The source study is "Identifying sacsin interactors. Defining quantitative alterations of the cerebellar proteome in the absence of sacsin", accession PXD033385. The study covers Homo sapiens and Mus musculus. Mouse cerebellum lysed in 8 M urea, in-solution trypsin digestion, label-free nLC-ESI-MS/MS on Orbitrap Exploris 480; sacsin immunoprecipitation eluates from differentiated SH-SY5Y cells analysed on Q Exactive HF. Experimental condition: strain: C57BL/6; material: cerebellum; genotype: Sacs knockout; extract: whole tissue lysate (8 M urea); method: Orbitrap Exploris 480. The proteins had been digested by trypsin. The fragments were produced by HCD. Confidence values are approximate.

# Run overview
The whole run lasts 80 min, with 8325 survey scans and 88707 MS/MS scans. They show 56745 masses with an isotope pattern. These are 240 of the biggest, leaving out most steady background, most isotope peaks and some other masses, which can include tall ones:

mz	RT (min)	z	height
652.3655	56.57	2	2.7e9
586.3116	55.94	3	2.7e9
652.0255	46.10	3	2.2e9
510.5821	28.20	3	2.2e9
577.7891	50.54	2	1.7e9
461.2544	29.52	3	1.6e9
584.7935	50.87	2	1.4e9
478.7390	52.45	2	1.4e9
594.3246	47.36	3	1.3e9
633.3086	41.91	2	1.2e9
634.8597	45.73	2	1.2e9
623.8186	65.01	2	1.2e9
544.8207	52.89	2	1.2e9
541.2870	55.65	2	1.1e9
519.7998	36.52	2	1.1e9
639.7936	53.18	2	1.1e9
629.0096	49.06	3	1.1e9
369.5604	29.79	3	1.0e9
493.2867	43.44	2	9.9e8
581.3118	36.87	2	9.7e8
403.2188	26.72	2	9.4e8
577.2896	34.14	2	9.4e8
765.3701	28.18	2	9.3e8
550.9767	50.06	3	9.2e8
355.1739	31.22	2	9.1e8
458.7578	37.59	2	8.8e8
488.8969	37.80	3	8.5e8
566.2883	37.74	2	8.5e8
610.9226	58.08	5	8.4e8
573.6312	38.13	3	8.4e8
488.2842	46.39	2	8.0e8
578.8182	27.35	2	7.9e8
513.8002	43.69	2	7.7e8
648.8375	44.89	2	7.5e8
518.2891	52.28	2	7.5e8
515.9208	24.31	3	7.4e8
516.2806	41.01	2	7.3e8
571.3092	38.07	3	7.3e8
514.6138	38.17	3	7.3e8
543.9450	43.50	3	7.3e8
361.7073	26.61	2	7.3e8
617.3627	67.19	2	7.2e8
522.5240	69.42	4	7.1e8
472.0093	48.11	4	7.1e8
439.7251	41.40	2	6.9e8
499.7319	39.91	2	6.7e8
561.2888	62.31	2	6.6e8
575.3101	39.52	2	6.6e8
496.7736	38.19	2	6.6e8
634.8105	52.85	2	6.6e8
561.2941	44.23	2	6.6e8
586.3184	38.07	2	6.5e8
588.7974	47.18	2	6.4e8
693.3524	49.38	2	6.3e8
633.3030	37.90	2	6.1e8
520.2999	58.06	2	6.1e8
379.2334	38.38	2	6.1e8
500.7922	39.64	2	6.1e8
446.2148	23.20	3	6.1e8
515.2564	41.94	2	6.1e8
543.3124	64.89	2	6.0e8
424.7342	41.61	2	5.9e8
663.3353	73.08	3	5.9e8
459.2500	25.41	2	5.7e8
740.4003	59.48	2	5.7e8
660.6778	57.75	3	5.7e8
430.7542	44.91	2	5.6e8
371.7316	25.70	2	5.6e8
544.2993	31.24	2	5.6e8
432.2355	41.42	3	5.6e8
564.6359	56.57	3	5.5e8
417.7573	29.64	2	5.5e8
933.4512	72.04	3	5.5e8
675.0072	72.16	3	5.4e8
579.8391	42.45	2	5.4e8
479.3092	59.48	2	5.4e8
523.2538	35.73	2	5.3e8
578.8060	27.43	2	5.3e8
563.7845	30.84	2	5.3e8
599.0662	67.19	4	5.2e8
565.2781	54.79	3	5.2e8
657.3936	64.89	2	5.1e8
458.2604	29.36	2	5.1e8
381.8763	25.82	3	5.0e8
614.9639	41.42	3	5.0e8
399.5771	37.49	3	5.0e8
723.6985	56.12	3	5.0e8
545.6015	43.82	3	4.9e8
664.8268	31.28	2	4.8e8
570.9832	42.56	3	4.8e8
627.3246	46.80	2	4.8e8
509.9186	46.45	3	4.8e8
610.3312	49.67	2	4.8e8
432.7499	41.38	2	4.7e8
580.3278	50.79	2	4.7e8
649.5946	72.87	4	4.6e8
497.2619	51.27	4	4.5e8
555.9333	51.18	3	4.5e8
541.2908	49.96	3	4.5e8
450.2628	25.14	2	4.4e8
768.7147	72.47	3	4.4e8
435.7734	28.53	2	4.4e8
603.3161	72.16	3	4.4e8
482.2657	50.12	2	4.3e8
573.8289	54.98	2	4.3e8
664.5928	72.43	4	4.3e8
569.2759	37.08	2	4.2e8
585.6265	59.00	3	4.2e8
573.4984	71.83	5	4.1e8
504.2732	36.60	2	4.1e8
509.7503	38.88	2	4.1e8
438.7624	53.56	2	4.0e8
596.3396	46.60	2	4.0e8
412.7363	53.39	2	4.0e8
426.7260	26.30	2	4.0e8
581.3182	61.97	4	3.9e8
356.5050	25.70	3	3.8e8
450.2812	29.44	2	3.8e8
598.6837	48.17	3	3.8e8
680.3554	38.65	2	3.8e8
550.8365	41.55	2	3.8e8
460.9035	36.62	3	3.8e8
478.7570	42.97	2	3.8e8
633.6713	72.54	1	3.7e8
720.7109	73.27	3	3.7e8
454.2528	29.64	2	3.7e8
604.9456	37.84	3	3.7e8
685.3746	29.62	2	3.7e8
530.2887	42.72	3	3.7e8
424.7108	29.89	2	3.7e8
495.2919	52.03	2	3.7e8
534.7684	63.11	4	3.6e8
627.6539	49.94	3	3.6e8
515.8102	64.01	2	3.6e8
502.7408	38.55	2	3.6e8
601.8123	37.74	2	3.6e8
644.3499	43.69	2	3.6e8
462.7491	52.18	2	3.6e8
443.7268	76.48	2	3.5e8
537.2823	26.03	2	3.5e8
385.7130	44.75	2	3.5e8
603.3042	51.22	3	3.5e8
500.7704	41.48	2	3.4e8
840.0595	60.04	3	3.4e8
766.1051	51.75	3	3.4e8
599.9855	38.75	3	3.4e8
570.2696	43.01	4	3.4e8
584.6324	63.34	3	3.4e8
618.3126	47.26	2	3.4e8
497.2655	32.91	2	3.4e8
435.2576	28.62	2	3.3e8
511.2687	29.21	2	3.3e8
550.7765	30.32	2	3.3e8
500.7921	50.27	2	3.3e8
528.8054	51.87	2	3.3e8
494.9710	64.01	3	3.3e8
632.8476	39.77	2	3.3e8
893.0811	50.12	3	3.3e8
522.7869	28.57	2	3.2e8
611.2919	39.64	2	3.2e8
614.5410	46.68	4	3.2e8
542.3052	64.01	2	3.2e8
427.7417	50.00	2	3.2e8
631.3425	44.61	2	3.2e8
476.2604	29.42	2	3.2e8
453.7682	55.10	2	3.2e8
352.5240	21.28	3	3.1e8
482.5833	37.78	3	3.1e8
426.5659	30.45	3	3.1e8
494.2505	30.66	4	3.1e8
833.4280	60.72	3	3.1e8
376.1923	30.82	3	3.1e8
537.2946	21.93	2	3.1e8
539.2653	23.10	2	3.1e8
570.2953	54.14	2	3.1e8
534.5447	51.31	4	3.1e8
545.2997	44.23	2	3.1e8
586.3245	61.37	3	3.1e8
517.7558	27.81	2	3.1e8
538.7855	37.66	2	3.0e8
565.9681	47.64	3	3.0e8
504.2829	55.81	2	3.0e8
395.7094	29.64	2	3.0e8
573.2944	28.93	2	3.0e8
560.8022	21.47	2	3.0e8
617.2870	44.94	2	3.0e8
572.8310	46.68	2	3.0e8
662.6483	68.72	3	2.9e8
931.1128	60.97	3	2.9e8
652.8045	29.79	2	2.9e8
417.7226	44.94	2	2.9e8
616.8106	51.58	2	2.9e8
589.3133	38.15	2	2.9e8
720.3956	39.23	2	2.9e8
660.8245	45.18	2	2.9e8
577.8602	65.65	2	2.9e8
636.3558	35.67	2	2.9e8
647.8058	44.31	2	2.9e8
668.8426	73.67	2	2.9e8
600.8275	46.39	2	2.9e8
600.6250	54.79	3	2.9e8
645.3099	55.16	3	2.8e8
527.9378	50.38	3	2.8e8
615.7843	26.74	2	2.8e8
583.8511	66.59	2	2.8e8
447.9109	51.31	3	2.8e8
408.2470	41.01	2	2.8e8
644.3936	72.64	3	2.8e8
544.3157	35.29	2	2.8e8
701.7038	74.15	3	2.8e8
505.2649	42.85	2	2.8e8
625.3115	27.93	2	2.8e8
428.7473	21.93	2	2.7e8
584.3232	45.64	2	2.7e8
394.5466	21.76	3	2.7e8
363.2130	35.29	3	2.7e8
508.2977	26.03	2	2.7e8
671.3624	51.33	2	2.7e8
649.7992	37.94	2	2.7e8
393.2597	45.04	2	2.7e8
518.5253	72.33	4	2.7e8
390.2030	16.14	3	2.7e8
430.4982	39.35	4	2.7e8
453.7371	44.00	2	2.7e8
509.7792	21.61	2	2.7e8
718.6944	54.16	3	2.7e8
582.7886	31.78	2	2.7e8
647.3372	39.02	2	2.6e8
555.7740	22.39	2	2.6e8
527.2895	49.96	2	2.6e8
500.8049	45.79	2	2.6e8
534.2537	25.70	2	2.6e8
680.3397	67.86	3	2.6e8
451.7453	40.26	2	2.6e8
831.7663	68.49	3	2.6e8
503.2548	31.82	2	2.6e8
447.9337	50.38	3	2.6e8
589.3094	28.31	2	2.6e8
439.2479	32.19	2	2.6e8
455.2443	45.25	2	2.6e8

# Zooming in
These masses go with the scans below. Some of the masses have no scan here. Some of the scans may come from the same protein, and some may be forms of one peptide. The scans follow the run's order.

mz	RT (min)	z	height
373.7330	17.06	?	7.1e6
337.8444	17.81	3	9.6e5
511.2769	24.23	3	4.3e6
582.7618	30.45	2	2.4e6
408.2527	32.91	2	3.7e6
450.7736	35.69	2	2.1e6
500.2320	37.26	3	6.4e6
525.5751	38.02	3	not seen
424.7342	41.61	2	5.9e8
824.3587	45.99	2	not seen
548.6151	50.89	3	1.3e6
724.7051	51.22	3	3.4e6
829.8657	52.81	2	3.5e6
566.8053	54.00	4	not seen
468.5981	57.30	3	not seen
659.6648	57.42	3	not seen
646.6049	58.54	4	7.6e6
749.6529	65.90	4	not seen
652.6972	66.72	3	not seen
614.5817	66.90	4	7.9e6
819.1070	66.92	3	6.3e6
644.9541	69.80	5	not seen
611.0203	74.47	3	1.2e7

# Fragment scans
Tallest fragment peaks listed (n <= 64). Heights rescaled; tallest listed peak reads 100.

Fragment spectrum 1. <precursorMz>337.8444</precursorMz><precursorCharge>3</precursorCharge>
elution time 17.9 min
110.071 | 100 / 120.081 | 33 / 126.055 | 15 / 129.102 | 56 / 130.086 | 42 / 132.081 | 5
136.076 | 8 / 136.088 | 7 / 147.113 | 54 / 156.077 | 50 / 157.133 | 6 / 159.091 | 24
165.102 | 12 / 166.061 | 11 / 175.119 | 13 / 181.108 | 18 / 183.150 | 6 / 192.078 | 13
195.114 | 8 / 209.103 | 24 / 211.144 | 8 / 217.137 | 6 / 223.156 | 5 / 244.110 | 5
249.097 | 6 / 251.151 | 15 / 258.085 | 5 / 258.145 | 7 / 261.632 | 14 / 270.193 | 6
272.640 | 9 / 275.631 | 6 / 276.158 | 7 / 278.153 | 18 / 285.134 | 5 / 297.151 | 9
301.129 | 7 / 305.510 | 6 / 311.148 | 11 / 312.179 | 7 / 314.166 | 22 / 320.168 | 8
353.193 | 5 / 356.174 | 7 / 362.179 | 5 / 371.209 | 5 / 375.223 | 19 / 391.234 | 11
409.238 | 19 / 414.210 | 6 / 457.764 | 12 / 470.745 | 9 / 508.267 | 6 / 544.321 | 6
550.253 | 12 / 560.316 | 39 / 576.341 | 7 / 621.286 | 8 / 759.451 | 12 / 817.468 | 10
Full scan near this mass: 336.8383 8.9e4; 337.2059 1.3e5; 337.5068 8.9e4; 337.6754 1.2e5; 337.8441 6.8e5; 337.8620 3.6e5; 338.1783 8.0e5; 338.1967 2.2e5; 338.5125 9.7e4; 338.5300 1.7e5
Matched peaks: [(147.113, "y1+ +K"), (278.153, "y2+ +M"), (391.234, "y3+ +L"), (470.745, "y7++"), (314.166, "y7+++"), (209.103, "b2+ +AH"), (356.174, "b3+ +F"), (621.286, "b5+ +QH"), (311.148, "b5++"), (129.102, "y1-H2O+"), (130.086, "y1-NH3+"), (320.168, "y5-NH3++"), (181.108, "a2+"), (550.253, "internal HFQH"), (110.071, "imm(H)"), (120.081, "imm(F)")]
Candidates: {"AHFQHLMK": 0.99}

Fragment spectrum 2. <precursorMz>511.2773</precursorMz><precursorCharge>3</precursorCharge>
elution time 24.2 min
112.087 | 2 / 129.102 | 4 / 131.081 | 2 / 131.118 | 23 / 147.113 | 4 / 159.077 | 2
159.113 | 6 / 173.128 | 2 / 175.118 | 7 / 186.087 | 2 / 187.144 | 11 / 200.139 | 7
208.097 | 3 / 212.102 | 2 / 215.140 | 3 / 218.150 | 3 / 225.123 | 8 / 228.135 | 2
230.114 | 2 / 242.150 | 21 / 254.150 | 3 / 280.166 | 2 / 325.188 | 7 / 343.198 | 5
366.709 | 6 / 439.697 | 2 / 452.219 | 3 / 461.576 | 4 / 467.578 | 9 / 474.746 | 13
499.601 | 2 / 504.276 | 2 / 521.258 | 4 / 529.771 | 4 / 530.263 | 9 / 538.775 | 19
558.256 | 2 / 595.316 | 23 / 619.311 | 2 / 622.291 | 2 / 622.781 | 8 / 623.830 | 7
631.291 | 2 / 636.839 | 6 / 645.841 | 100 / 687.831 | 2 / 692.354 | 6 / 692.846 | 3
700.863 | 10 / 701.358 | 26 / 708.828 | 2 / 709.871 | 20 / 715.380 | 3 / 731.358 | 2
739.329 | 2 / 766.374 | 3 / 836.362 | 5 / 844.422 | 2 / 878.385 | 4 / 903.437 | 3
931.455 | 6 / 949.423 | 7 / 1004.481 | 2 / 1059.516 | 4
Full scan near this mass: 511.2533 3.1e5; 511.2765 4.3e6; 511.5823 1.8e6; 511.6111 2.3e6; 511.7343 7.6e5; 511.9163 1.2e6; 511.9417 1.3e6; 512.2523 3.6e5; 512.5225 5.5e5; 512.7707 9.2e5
Matched peaks: [(175.118, "y1+ +R"), (366.709, "y6++"), (474.746, "y8++ +SE"), (538.775, "y9++ +Q"), (595.316, "y10++ +L"), (645.841, "y11++ +T"), (709.871, "y12++ +Q"), (242.150, "b2+ +LQ"), (343.198, "b3+ +T"), (715.380, "y6-NH3+"), (844.422, "y7-NH3+"), (931.455, "y8-NH3+"), (1059.516, "y9-NH3+"), (529.771, "y9-H2O++"), (530.263, "y9-NH3++"), (636.839, "y11-H2O++"), (700.863, "y12-H2O++"), (701.358, "y12-NH3++"), (225.123, "b2-NH3+"), (325.188, "b3-H2O+"), (187.144, "internal TL-CO"), (212.102, "internal QT-H2O"), (215.140, "internal TL"), (230.114, "internal QT"), (112.087, "imm(R-NH3)")]
Candidates: {"LQTLQSENSSLRR": 0.99}

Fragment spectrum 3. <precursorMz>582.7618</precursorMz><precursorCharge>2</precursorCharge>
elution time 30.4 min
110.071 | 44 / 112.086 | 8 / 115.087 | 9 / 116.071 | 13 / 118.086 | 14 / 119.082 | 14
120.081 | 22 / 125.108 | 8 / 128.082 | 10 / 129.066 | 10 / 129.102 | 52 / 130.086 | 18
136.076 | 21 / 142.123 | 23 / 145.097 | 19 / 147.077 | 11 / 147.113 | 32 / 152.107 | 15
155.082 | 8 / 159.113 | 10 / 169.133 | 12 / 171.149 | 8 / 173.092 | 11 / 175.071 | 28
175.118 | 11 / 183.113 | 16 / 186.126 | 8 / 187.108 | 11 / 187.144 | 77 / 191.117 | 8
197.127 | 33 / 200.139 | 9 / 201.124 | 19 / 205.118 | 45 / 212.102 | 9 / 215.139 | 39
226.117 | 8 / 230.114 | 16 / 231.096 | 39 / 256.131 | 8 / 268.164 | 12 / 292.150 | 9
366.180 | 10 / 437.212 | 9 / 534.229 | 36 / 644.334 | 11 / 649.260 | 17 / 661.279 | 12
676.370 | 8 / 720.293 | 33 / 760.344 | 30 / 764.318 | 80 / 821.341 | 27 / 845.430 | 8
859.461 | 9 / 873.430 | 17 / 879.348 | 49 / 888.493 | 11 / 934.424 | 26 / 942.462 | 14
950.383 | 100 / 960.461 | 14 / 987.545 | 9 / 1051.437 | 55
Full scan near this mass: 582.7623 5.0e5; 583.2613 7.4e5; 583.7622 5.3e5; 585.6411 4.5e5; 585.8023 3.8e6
Matched peaks: [(231.096, "y2+ +PD"), (764.318, "y6+"), (879.348, "y7+ +D"), (950.383, "y8+ +A"), (1051.437, "y9+ +T"), (215.139, "b2+ +LT"), (934.424, "b8+"), (197.127, "b2-H2O+"), (268.164, "b3-H2O+"), (187.144, "a2+"), (534.229, "internal DFRD"), (112.086, "imm(R-NH3)"), (120.081, "imm(F)")]
Candidates: {"LTADFRDDPD": 0.99}

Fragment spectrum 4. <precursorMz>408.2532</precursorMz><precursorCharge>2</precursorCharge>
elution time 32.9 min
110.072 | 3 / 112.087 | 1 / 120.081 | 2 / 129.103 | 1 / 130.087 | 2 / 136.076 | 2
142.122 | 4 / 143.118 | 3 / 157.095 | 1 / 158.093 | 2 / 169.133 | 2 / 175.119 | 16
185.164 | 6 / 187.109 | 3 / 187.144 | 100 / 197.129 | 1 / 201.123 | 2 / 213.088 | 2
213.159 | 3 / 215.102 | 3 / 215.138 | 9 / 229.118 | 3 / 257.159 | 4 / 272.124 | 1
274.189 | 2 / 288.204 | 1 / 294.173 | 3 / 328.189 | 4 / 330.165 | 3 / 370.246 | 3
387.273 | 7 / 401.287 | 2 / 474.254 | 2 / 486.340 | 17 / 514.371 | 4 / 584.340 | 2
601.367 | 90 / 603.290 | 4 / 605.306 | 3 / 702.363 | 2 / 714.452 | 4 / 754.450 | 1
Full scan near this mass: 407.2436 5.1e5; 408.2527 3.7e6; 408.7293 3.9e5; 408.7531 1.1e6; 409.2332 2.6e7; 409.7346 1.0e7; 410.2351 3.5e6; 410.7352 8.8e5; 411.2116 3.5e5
Matched peaks: [(175.119, "y1+ +R"), (274.189, "y2+ +V"), (387.273, "y3+ +I"), (486.340, "y4+ +V"), (601.367, "y5+ +D"), (714.452, "y6+ +I"), (215.138, "b2+ +TI"), (330.165, "b3+ +D"), (158.093, "y1-NH3+"), (257.159, "y2-NH3+"), (370.246, "y3-NH3+"), (584.340, "y5-NH3+"), (197.129, "b2-H2O+"), (187.144, "a2+"), (185.164, "internal VI-CO"), (187.109, "internal DV-CO"), (201.123, "internal ID-CO"), (213.159, "internal VI"), (215.102, "internal DV"), (229.118, "internal ID"), (328.189, "internal IDV"), (112.087, "imm(R-NH3)")]
Candidates: {"TIDVIVR": 0.99}

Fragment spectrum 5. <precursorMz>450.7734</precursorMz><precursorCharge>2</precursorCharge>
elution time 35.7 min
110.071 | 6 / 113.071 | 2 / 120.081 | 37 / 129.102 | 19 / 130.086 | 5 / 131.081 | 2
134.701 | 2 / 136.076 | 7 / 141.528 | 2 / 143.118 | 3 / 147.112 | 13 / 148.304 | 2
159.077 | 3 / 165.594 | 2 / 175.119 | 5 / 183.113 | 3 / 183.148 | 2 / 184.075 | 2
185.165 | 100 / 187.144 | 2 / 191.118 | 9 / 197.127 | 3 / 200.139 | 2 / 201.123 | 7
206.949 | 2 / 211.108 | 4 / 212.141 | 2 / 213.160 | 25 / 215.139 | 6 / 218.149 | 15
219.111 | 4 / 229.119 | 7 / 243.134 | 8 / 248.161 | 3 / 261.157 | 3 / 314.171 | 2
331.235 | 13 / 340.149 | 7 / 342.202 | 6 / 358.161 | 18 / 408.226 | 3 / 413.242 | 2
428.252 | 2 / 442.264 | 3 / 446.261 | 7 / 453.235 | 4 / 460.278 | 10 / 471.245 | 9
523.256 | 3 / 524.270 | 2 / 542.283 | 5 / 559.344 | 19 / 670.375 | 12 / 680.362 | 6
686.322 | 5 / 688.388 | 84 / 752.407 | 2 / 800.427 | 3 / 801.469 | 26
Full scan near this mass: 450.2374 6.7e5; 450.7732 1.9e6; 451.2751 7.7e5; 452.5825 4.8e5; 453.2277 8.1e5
Matched peaks: [(147.112, "y1+ +K"), (218.149, "y2+ +A"), (331.235, "y3+ +L"), (460.278, "y4+ +E"), (559.344, "y5+ +V"), (688.388, "y6+ +E"), (801.469, "y7+ +I"), (213.160, "b2+ +VI"), (342.202, "b3+ +E"), (129.102, "y1-H2O+"), (130.086, "y1-NH3+"), (200.139, "y2-H2O+"), (201.123, "y2-NH3+"), (670.375, "y6-H2O+"), (185.165, "a2+"), (442.264, "precursor-NH3++"), (211.108, "internal EV-H2O"), (215.139, "internal IE-CO"), (229.119, "internal EV"), (243.134, "internal IE"), (314.171, "internal ELA"), (340.149, "internal EVE-H2O"), (358.161, "internal EVE"), (413.242, "internal VELA"), (471.245, "internal IEVE")]
Candidates: {"VIEVELAK": 0.99}

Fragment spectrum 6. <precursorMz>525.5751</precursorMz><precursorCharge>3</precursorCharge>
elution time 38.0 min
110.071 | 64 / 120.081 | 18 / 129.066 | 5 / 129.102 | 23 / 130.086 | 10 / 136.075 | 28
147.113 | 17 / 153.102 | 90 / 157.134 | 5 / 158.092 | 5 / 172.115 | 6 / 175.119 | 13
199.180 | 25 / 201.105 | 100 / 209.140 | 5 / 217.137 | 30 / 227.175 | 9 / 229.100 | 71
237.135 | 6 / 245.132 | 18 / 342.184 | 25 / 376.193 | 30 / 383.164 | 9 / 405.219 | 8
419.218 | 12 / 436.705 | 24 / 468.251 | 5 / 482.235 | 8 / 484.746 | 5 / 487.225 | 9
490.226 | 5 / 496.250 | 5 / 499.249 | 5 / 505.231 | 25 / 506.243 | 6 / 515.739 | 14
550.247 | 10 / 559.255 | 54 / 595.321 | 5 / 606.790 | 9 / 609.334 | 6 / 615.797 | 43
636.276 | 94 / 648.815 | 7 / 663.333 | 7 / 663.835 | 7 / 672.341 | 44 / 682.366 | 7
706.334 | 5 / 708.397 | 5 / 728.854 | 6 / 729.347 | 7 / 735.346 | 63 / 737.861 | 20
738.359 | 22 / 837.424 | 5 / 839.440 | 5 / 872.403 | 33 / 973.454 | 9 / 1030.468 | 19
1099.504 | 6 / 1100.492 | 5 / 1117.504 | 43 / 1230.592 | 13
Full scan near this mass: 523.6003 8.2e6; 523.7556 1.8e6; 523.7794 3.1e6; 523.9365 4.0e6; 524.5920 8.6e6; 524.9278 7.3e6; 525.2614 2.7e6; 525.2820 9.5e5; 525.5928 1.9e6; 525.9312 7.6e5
Matched peaks: no assignments
Candidates: unknown

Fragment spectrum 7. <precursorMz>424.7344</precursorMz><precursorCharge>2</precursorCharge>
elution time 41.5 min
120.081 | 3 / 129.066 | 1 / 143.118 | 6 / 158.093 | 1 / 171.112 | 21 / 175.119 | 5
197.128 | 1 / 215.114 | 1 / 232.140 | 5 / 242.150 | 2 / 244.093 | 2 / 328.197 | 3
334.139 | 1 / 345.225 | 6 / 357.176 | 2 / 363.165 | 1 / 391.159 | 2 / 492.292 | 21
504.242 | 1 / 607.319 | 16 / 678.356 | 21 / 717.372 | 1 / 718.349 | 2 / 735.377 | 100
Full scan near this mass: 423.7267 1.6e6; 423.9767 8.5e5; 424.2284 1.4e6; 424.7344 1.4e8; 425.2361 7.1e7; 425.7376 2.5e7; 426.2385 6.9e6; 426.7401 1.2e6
Matched peaks: [(175.119, "y1+ +R"), (232.140, "y2+ +G"), (345.225, "y3+ +L"), (492.292, "y4+ +F"), (607.319, "y5+ +D"), (678.356, "y6+ +A"), (735.377, "y7+ +G"), (171.112, "b2+ +IG"), (242.150, "b3+ +A"), (357.176, "b4+ +D"), (504.242, "b5+ +F"), (158.093, "y1-NH3+"), (215.114, "y2-NH3+"), (328.197, "y3-NH3+"), (717.372, "y7-H2O+"), (718.349, "y7-NH3+"), (143.118, "a2+"), (129.066, "internal GA"), (244.093, "internal GAD"), (334.139, "internal ADF"), (391.159, "internal GADF"), (120.081, "imm(F)")]
Candidates: {"IGADFLGR": 0.98}

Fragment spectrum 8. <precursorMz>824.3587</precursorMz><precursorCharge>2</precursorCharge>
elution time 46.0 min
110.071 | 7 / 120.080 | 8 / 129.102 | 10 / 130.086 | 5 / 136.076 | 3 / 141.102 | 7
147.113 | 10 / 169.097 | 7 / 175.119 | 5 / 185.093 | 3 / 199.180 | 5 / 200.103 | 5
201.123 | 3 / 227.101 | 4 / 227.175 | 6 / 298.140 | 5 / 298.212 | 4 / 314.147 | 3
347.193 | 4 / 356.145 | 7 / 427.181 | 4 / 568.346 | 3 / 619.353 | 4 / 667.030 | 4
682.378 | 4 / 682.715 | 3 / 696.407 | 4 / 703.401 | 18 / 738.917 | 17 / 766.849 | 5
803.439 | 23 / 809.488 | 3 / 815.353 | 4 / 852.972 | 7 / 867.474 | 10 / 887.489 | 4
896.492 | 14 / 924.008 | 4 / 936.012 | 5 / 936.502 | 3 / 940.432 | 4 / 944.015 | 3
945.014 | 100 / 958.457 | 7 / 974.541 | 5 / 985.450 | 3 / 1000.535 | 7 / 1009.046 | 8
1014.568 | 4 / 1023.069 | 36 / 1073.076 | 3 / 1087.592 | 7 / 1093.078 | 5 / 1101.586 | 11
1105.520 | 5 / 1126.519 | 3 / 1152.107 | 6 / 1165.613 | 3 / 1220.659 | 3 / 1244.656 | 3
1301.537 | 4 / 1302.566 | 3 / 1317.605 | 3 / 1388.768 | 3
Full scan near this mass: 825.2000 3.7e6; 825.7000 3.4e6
Matched peaks: no assignments
Candidates: unidentified

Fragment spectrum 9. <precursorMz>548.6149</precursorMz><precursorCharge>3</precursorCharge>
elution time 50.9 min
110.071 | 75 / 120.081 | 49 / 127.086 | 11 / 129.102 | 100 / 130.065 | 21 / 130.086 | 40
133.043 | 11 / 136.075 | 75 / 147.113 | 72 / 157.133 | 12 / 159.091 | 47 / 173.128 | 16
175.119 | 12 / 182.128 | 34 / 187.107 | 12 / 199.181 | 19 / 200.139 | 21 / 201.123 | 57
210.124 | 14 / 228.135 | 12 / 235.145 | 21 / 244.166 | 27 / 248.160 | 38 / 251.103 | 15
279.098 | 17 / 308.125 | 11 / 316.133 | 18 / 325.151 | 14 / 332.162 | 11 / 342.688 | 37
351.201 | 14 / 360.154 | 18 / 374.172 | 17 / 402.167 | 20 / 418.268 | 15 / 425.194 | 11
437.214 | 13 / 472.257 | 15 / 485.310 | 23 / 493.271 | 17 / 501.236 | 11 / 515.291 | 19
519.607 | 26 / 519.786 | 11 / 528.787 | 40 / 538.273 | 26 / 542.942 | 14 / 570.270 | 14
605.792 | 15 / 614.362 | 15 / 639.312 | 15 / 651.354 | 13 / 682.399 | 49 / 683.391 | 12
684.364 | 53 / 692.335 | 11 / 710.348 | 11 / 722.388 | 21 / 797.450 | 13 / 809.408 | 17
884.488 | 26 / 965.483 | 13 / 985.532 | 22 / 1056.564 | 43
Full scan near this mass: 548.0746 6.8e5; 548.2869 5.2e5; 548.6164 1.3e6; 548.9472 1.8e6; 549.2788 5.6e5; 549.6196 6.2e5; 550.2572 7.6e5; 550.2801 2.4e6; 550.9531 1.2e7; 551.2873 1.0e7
Matched peaks: [(147.113, "y1+ +K"), (248.160, "y2+ +T"), (418.268, "y4+ +AV"), (684.364, "y6+ +HE"), (342.688, "y6++"), (797.450, "y7+ +I"), (884.488, "y8+ +S"), (985.532, "y9+ +T"), (493.271, "y9++"), (1056.564, "y10+ +A"), (528.787, "y10++"), (129.102, "y1-H2O+"), (130.086, "y1-NH3+"), (201.123, "y4-NH3++"), (519.786, "y10-H2O++"), (308.125, "b3-H2O+"), (542.942, "precursor-NH3+++"), (251.103, "internal DY-CO"), (279.098, "internal DY"), (437.214, "internal HEAV"), (110.071, "imm(H)"), (136.075, "imm(Y)")]
Candidates: {"N[Ammonia-loss]LDYVATSIHEAVTK": 0.40, "other": 0.60}

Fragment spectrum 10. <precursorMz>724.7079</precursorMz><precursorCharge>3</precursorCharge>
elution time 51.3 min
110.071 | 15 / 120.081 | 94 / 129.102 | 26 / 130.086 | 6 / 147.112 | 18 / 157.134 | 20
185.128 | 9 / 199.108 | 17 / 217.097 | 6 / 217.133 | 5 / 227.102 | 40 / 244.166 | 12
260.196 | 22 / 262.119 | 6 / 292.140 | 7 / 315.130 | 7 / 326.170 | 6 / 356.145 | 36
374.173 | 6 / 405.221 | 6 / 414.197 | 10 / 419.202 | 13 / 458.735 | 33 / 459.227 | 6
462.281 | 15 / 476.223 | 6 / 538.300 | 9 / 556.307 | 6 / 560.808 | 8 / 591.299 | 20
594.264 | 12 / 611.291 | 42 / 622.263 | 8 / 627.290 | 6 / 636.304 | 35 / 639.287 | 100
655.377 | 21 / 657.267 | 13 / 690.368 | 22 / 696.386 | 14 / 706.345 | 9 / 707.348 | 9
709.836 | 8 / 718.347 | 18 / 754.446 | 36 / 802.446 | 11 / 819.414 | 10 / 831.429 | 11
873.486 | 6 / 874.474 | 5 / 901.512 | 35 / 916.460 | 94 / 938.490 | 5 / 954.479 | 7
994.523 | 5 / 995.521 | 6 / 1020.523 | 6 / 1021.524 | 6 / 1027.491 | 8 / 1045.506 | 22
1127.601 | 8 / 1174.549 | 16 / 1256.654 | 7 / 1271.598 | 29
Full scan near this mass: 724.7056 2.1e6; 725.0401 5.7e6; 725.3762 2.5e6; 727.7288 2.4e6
Matched peaks: [(147.112, "y1+ +K"), (260.196, "y2+ +L"), (591.299, "y5+ +SED"), (690.368, "y6+ +V"), (819.414, "y7+ +E"), (916.460, "y8+ +P"), (458.735, "y8++"), (1045.506, "y9+ +E"), (1174.549, "y10+ +E"), (1271.598, "y11+ +P"), (636.304, "y11++"), (709.836, "y12++ +F"), (556.307, "b5+"), (655.377, "b6+ +V"), (754.446, "b7+ +V"), (901.512, "b8+ +F"), (1127.601, "b10+ +PE"), (1256.654, "b11+ +E"), (129.102, "y1-H2O+"), (130.086, "y1-NH3+"), (1027.491, "y9-H2O+"), (627.290, "y11-H2O++"), (538.300, "b5-H2O+"), (199.108, "internal PE-CO"), (227.102, "internal PE"), (315.130, "internal NEA"), (326.170, "internal PEV"), (356.145, "internal PEE"), (374.173, "internal FPE"), (414.197, "internal NEAV"), (657.267, "internal PEVSED"), (120.081, "imm(F)")]
Candidates: {"IKNEAVVFPEEPEVSEDLK": 0.99}

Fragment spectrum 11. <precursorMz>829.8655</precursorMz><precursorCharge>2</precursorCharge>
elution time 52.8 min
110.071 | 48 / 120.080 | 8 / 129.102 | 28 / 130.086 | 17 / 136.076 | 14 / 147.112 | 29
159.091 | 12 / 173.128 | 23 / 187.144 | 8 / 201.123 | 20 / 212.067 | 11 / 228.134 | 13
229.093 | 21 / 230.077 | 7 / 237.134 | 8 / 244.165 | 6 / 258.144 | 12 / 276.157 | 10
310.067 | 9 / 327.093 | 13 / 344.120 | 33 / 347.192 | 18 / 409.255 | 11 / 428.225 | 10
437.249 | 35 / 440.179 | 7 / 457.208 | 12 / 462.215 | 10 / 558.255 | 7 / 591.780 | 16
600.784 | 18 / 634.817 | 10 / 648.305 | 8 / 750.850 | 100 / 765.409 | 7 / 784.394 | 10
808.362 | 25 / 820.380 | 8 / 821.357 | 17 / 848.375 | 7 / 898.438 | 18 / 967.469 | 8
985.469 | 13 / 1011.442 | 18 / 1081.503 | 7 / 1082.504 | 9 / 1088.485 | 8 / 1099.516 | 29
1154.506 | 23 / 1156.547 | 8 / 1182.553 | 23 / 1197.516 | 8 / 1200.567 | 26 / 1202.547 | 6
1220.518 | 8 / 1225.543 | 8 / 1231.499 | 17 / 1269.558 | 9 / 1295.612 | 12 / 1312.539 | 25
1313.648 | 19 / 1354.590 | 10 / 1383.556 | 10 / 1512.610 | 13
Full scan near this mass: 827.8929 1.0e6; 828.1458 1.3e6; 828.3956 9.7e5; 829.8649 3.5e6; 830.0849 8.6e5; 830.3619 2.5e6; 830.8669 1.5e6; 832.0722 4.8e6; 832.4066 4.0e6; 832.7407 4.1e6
Matched peaks: [(147.112, "y1+ +K"), (276.157, "y2+ +E"), (347.192, "y3+ +A"), (462.215, "y4+ +D"), (648.305, "y5+ +W"), (1231.499, "y9+"), (750.850, "y11++ +IR"), (428.225, "b3+ +[Carbamyl]-DIR"), (848.375, "b6+ +PYC[Carbamidomethyl]"), (1011.442, "b7+ +Y"), (1197.516, "b8+ +W"), (1312.539, "b9+ +D"), (1383.556, "b10+ +A"), (1512.610, "b11+ +E"), (129.102, "y1-H2O+"), (130.086, "y1-NH3+"), (258.144, "y2-H2O+"), (820.380, "a6+"), (821.357, "precursor-NH3++"), (136.076, "imm(Y)"), (159.091, "imm(W)")]
Candidates: {"[Carbamyl]-DIRPYC[Carbamidomethyl]YWDAEK": 0.75, "other": 0.25}

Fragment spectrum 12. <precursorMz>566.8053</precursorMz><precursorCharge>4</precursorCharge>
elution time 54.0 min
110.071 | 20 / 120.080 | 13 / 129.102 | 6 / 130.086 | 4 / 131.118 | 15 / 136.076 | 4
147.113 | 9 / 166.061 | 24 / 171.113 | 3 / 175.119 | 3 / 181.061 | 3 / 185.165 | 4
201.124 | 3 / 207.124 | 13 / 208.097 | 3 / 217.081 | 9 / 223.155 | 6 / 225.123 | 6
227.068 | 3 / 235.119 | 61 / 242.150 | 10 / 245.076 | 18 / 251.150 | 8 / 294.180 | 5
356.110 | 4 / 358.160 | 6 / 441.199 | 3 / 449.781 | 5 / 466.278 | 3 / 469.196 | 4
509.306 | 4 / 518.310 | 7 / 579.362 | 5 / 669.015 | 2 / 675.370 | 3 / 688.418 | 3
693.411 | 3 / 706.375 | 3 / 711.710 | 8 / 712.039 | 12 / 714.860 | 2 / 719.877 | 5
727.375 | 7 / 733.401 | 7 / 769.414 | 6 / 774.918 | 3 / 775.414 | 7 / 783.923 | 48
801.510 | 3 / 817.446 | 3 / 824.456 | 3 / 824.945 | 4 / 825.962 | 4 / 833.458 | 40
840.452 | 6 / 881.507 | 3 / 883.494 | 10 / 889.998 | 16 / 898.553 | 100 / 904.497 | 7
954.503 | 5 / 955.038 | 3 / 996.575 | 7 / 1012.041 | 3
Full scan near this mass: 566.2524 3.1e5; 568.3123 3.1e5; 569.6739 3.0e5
Matched peaks: [(147.113, "y1+ +K"), (466.278, "y3+ +YR"), (579.362, "y4+ +L"), (693.411, "y5+ +N"), (733.401, "y11++"), (783.923, "y12++ +T"), (833.458, "y13++ +V"), (889.998, "y14++ +L"), (1012.041, "y16++ +DE"), (242.150, "b2+ +LQ"), (129.102, "y1-H2O+"), (130.086, "y1-NH3+"), (774.918, "y12-H2O++"), (775.414, "y12-NH3++"), (824.456, "y13-H2O++"), (824.945, "y13-NH3++"), (225.123, "b2-NH3+"), (469.196, "b4-NH3+"), (727.375, "b12-NH3++"), (358.160, "internal DEL"), (136.076, "imm(Y)")]
Candidates: {"LQDELVTLRLEC[Carbamidomethyl]TNLYRK": 0.99}

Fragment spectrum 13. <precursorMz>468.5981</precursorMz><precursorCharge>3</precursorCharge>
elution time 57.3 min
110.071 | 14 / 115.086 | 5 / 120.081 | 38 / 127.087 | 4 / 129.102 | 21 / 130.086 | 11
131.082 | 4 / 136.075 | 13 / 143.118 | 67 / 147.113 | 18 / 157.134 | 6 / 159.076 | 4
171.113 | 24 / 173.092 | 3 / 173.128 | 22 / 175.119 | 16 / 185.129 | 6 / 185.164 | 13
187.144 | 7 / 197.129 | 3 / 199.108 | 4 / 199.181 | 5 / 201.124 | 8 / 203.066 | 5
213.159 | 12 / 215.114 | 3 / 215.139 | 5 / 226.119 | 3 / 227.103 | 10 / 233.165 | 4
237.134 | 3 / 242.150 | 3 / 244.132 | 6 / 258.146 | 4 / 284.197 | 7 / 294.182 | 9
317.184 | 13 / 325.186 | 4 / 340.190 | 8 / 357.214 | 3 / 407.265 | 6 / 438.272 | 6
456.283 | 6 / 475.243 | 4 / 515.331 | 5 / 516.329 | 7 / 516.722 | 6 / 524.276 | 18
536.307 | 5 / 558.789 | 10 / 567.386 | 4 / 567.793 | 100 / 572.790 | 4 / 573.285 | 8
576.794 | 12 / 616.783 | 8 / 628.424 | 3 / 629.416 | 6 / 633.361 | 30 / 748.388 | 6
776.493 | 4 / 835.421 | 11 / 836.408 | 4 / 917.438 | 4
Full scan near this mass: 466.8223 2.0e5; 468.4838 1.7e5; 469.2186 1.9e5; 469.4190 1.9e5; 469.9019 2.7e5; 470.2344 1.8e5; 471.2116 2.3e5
Matched peaks: [(147.113, "y1+ +K"), (294.182, "y2+ +F"), (407.265, "y3+ +L"), (536.307, "y4+ +E"), (633.361, "y5+ +P"), (317.184, "y5++"), (748.388, "y6+ +D"), (835.421, "y7+ +S"), (213.159, "b2+ +IV"), (284.197, "b3+ +A"), (456.283, "b5+ +AT"), (129.102, "y1-H2O+"), (130.086, "y1-NH3+"), (438.272, "b5-H2O+"), (185.164, "a2+"), (242.150, "internal VAA"), (340.190, "internal PEL"), (357.214, "internal AATL"), (120.081, "imm(F)")]
Candidates: {"IVAATLSDPELFK": 0.99}

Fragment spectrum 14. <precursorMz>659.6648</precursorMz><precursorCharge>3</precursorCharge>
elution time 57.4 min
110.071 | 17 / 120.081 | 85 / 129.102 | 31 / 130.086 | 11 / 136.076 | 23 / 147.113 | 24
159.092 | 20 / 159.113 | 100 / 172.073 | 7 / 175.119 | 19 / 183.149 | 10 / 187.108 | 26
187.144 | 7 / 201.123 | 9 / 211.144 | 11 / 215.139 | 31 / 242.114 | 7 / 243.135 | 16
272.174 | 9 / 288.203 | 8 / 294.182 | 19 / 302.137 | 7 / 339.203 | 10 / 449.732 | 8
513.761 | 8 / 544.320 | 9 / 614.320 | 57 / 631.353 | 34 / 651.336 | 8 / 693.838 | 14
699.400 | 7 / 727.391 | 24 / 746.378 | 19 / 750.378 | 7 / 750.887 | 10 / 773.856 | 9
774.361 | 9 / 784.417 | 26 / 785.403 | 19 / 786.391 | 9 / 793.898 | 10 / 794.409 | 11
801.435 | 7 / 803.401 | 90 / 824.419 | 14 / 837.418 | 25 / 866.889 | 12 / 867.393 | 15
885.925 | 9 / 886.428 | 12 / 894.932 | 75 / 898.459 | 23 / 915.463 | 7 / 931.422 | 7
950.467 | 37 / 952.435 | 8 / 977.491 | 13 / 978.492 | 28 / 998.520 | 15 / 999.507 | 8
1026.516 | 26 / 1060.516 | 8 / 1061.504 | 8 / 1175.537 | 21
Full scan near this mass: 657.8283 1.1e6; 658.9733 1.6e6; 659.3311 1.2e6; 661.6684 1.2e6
Matched peaks: [(175.119, "y1+ +R"), (288.203, "y2+ +L"), (544.320, "y4+ +QQ"), (631.353, "y5+ +S"), (746.378, "y6+ +D"), (803.401, "y7+ +G"), (950.467, "y8+ +F"), (727.391, "b5+"), (784.417, "b6+ +G"), (898.459, "b7+ +N"), (449.732, "b7++"), (1026.516, "b8+ +Q"), (513.761, "b8++"), (1060.516, "y9-H2O+"), (1061.504, "y9-NH3+"), (1175.537, "y10-NH3+"), (699.400, "a5+"), (998.520, "a8+"), (172.073, "internal GN"), (120.081, "imm(F)"), (136.076, "imm(Y)")]
Candidates: {"YRFFLGNQFGDSQQLR with an M+1 precursor": 0.99}

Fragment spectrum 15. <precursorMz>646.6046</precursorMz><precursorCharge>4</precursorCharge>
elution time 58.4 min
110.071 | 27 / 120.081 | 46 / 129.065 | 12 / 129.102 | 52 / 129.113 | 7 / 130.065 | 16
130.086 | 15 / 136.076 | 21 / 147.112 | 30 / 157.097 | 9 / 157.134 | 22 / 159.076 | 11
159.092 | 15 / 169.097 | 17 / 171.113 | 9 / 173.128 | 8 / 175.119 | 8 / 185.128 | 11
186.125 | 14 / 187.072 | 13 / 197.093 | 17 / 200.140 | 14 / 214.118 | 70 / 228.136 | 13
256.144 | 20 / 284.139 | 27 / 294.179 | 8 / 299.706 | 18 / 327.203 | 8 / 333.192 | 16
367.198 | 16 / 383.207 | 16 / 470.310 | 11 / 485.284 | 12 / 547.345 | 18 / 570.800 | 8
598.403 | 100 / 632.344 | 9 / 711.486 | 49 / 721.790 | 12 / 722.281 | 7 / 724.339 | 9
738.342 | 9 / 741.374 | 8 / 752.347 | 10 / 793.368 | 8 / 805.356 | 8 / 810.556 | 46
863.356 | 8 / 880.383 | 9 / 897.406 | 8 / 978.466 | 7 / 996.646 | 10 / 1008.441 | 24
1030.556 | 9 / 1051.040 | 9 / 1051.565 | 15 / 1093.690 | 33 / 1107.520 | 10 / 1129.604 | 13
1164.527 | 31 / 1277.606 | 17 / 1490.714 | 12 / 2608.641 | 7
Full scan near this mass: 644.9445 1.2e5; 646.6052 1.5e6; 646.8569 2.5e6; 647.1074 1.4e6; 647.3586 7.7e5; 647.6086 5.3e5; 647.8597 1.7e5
Matched peaks: [(147.112, "y1+ +K"), (598.403, "y5+"), (299.706, "y5++"), (200.140, "y5+++"), (711.486, "y6+ +L"), (810.556, "y7+ +V"), (996.646, "y8+ +W"), (1093.690, "y9+ +P"), (547.345, "y9++"), (214.118, "b2+ +VN"), (327.203, "b3+ +L"), (1490.714, "b14+"), (129.102, "y1-H2O+"), (130.086, "y1-NH3+"), (197.093, "b2-NH3+"), (367.198, "b4-NH3+"), (186.125, "a2+"), (129.065, "internal GA"), (157.097, "internal GV"), (171.113, "internal LG"), (228.136, "internal NL"), (256.144, "internal PW-CO"), (284.139, "internal PW"), (383.207, "internal PWV"), (129.113, "imm(R)"), (136.076, "imm(Y)"), (159.092, "imm(W)")]
Candidates: {"VNLGVGAYRTDESQPWVLPVVRK": 0.90}

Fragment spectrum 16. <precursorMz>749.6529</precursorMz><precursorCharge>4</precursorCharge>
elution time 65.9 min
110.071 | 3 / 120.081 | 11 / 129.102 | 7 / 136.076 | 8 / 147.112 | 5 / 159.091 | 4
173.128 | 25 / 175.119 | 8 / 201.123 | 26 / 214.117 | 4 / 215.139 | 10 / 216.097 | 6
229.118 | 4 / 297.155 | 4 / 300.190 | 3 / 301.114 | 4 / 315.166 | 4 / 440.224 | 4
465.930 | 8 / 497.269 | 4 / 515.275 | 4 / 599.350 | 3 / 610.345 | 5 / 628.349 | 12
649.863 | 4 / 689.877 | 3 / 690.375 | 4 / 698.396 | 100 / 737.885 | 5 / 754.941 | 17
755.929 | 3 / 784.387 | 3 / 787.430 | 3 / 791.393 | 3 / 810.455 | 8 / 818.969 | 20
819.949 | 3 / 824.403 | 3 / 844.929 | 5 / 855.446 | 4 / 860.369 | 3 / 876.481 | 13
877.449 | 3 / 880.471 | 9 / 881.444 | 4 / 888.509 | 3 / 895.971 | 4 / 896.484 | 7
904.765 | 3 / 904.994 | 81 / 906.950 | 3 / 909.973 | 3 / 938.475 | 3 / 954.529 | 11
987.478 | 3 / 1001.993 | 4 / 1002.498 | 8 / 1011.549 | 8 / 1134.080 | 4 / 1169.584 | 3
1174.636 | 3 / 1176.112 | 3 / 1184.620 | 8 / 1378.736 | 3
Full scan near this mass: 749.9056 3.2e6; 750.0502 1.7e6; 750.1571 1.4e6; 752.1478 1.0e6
Matched peaks: [(175.119, "y1+ +R"), (599.350, "y10++"), (649.863, "y11++ +T"), (698.396, "y12++ +P"), (465.930, "y12+++"), (754.941, "y13++ +L"), (818.969, "y14++ +Q"), (876.481, "y15++ +D"), (904.994, "y16++ +G"), (954.529, "y17++ +V"), (1011.549, "y18++ +N"), (1184.620, "y22++"), (201.123, "b2+ +TV"), (300.190, "b3+ +V"), (515.275, "b5+ +NT"), (689.877, "y12-NH3++"), (810.455, "y14-NH3++"), (896.484, "y16-NH3++"), (1176.112, "y22-NH3++"), (497.269, "b5-H2O+"), (855.446, "b9-H2O+"), (173.128, "a2+"), (214.117, "internal VN"), (215.139, "internal TI"), (216.097, "internal NT"), (297.155, "internal VNT-H2O"), (301.114, "internal GDQ"), (315.166, "internal VNT"), (159.091, "imm(W)"), (690.375, "y12-NH3++ 13C")]
Candidates: {"TVVNTITGSTNVGDQLPTGQLSVVPWRR": 0.99}

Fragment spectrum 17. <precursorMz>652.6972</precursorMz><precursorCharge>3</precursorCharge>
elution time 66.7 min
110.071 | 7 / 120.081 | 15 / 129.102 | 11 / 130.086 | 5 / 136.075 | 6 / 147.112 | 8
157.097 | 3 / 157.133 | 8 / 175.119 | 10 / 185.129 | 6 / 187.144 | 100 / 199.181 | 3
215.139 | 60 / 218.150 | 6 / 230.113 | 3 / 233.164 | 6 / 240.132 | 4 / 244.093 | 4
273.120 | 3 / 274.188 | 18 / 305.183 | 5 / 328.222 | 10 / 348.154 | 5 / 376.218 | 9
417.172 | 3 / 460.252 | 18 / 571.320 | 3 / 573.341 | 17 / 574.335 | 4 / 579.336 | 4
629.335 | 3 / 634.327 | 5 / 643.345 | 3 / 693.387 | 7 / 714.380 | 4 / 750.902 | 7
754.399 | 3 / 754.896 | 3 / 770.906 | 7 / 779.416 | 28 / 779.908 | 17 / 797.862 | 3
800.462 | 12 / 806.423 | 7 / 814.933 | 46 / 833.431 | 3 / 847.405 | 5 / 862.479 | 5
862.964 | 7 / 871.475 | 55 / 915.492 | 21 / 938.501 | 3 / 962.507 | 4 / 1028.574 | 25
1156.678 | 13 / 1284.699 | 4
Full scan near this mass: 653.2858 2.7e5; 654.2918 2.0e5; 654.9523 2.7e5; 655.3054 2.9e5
Matched peaks: [(175.119, "y1+ +R"), (274.188, "y2+ +V"), (460.252, "y4+ +GE"), (573.341, "y5+ +L"), (800.462, "y7+ +NL"), (915.492, "y8+ +D"), (1028.574, "y9+ +L"), (1156.678, "y10+ +K"), (693.387, "y12++ +TQ"), (750.902, "y13++ +D"), (779.416, "y14++ +G"), (814.933, "y15++ +A"), (871.475, "y16++ +L"), (215.139, "b2+ +TL"), (328.222, "b3+ +L"), (770.906, "y14-NH3++"), (806.423, "y15-NH3++"), (862.479, "y16-H2O++"), (862.964, "y16-NH3++"), (833.431, "b16-NH3++"), (187.144, "a2+"), (157.133, "internal LA-CO"), (185.129, "internal LA"), (230.113, "internal TQ"), (244.093, "internal AGD")]
Candidates: {"TLLAGDTQKLDNLLGEVR": 0.99}

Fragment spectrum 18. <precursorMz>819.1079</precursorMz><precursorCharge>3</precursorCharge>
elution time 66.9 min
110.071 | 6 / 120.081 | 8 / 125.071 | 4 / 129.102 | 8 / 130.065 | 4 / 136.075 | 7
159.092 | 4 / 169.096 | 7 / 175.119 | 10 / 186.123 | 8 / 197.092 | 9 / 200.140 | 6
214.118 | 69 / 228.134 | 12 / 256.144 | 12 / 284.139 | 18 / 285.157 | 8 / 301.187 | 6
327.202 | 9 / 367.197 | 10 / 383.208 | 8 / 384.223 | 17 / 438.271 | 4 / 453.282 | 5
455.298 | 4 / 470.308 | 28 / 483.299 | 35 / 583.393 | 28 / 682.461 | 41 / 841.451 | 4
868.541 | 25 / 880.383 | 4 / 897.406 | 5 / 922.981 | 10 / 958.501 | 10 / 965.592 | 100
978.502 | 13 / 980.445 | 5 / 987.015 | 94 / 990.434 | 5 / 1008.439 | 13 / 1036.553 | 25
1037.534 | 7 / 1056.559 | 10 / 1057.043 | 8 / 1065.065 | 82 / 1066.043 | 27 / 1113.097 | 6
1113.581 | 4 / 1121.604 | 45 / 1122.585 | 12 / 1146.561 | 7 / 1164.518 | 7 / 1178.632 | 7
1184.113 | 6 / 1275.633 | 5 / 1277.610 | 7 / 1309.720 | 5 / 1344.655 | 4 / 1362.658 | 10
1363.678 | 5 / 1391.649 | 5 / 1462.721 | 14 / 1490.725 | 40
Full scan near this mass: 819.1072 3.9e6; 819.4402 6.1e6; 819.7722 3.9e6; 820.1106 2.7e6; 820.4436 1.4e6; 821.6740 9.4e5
Compared with scan 15, the neutral mass is about 128.09 Da lighter. Recurring here: that scan's b2+, b3+ and b14+. Moved by the same mass: scan 15's y5+ to 470.308 (y4+ here), y6+ to 583.393 (y5+ here), y7+ to 682.461 (y6+ here), y8+ to 868.541 (y7+ here), y9+ to 965.592 (y8+ here).
Matched peaks: [(175.119, "y1+ +R"), (470.308, "y4+ +PVV"), (583.393, "y5+ +L"), (682.461, "y6+ +V"), (868.541, "y7+ +W"), (965.592, "y8+ +P"), (1309.720, "y11+ +ESQ"), (841.451, "y14++ +RTD"), (922.981, "y15++ +Y"), (958.501, "y16++ +A"), (987.015, "y17++ +G"), (1036.553, "y18++ +V"), (1065.065, "y19++ +G"), (1121.604, "y20++ +L"), (1178.632, "y21++ +N"), (214.118, "b2+ +VN"), (327.202, "b3+ +L"), (384.223, "b4+ +G"), (483.299, "b5+ +V"), (1275.633, "b12+"), (1362.658, "b13+ +S"), (1490.725, "b14+ +Q"), (453.282, "y4-NH3+"), (978.502, "y17-NH3++"), (1056.559, "y19-NH3++"), (1113.097, "y20-NH3++"), (197.092, "b2-NH3+"), (367.197, "b4-NH3+"), (1344.655, "b13-H2O+"), (186.123, "a2+"), (455.298, "a5+"), (1462.721, "a14+"), (200.140, "internal NL-CO"), (228.134, "internal NL"), (256.144, "internal PW-CO"), (284.139, "internal PW"), (285.157, "internal NLG"), (383.208, "internal PWV"), (136.075, "imm(Y)"), (159.092, "imm(W)")]
Candidates: {"VNLGVGAYRTDESQPWVLPVVR": 0.99}

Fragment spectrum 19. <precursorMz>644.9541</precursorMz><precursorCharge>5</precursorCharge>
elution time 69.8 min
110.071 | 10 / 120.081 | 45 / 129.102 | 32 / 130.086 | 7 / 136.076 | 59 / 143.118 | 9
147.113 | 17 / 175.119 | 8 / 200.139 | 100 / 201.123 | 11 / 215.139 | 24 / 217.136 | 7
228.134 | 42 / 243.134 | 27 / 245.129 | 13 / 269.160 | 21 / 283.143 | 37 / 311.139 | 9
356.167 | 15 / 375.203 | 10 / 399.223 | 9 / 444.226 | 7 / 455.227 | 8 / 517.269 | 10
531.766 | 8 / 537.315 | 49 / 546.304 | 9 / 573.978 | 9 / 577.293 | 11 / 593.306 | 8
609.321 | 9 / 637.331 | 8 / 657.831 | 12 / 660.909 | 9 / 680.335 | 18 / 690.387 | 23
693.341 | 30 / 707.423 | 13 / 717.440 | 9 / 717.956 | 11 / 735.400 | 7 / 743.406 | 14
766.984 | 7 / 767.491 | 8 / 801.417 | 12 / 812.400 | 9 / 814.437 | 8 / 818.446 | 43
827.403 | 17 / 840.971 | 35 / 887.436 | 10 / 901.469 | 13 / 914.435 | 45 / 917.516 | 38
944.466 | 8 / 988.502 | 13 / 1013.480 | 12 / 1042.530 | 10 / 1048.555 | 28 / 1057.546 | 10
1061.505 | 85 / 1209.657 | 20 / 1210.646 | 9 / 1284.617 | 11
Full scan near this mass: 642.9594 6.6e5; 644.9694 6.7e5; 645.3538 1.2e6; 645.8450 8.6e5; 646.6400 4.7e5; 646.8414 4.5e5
Matched peaks: [(147.113, "y1+ +K"), (1209.657, "y11+"), (840.971, "y15++"), (546.304, "b4+"), (693.341, "b5+ +M[Oxidation]"), (887.436, "b7+ +PP"), (444.226, "b7++"), (944.466, "b8+ +G"), (1057.546, "b9+ +L"), (593.306, "b10++ +Q"), (657.831, "b11++ +E"), (129.102, "y1-H2O+"), (130.086, "y1-NH3+"), (120.081, "imm(F)")]
Candidates: {"LREFM[Oxidation]PPGLQELIPFVKPAPIDQEPSKK": 0.90}

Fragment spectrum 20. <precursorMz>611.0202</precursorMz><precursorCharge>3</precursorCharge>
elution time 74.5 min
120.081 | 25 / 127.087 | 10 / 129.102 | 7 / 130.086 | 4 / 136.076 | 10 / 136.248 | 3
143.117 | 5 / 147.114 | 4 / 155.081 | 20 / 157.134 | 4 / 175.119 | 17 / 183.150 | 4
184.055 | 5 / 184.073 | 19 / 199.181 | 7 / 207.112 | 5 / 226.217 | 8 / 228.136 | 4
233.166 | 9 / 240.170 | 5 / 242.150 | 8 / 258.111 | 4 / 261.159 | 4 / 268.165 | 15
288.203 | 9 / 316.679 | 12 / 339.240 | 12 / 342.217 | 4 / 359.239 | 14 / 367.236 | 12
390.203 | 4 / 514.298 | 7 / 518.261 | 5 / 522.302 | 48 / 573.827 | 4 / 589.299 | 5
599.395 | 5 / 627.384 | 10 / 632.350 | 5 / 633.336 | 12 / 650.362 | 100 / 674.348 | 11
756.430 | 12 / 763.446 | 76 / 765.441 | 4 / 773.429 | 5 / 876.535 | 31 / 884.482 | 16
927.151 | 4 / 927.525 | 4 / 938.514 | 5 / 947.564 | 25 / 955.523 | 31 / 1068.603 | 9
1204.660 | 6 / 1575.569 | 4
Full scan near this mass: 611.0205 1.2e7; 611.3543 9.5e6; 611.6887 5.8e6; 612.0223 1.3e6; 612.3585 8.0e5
Matched peaks: [(175.119, "y1+ +R"), (288.203, "y2+ +L"), (359.239, "y3+ +A"), (522.302, "y4+ +Y"), (650.362, "y5+ +Q"), (763.446, "y6+ +I"), (876.535, "y7+ +L"), (947.564, "y8+ +A"), (1204.660, "y10+ +EQ"), (155.081, "b2+ +GP"), (268.165, "b3+ +L"), (367.236, "b4+ +V"), (514.298, "b5+ +F"), (627.384, "b6+ +L"), (756.430, "b7+ +E"), (884.482, "b8+ +Q"), (955.523, "b9+ +A"), (1068.603, "b10+ +L"), (342.217, "y3-NH3+"), (633.336, "y5-NH3+"), (773.429, "y13-H2O++"), (127.087, "a2+"), (240.170, "a3+"), (339.240, "a4+"), (599.395, "a6+"), (927.525, "a9+"), (233.166, "internal FL-CO"), (242.150, "internal IQ"), (261.159, "internal FL"), (390.203, "internal FLE"), (518.261, "internal FLEQ"), (120.081, "imm(F)"), (136.076, "imm(Y)")]
Candidates: {"GPLVFLEQALIQYALR": 0.99}

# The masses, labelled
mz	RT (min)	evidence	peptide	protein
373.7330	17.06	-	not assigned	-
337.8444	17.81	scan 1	AHFQHLMK	Macf1
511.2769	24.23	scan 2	LQTLQSENSSLRR	Git2
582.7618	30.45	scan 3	LTADFRDDPD	Got1
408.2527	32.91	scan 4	TIDVIVR	Macf1
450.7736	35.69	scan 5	VIEVELAK	Macf1
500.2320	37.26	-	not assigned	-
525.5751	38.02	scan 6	not assigned	-
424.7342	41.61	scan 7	IGADFLGR	Got1 (or a close relative)
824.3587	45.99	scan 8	not assigned	-
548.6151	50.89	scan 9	N[Ammonia-loss]LDYVATSIHEAVTK (only a guess)	Got1, if the peptide is right
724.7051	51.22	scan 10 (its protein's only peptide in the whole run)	IKNEAVVFPEEPEVSEDLK	Camkk1 (rests on one peptide)
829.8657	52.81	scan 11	[Carbamyl]-DIRPYC[Carbamidomethyl]YWDAEK (uncertain)	Got1, if the peptide is right
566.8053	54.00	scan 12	LQDELVTLRLEC[Carbamidomethyl]TNLYRK	Macf1
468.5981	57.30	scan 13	IVAATLSDPELFK	Got1
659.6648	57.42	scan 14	YRFFLGNQFGDSQQLR with an M+1 precursor	Macf1 (or a close relative)
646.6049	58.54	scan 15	VNLGVGAYRTDESQPWVLPVVRK	Got1
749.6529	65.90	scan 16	TVVNTITGSTNVGDQLPTGQLSVVPWRR	Ap3m2
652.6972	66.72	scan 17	TLLAGDTQKLDNLLGEVR	Macf1
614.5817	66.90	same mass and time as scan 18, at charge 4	VNLGVGAYRTDESQPWVLPVVR	Got1
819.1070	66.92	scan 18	VNLGVGAYRTDESQPWVLPVVR	Got1
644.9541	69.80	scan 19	LREFM[Oxidation]PPGLQELIPFVKPAPIDQEPSKK	Sars1
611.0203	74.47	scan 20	GPLVFLEQALIQYALR	Sars1

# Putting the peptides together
- Scans 1, 4, 5, 12, 14 and 17: 6 peptides of Microtubule-actin cross-linking factor 1, isoforms 1/2/3/4 (Macf1, Q9QXZ0). These scans cover residues 512-529, 1027-1034, 1158-1164, 6214-6221, 6578-6595 and 7109-7124 of its 7354 residues. 1 of the peptides could also come from a close relative.
- Scans 3, 7, 13, 15 and 18: 5 peptides of Aspartate aminotransferase, cytoplasmic (Got1, P05201). These scans cover residues 21-30, 34-56, 115-122 and 306-318 of its 413 residues. 1 of the peptides could also come from a close relative. Scans 9 and 11 may belong here too.
- Scans 19 and 20: 2 peptides of Serine--tRNA ligase, cytoplasmic (Sars1, P26638). These scans cover residues 198-213 and 456-483 of its 512 residues.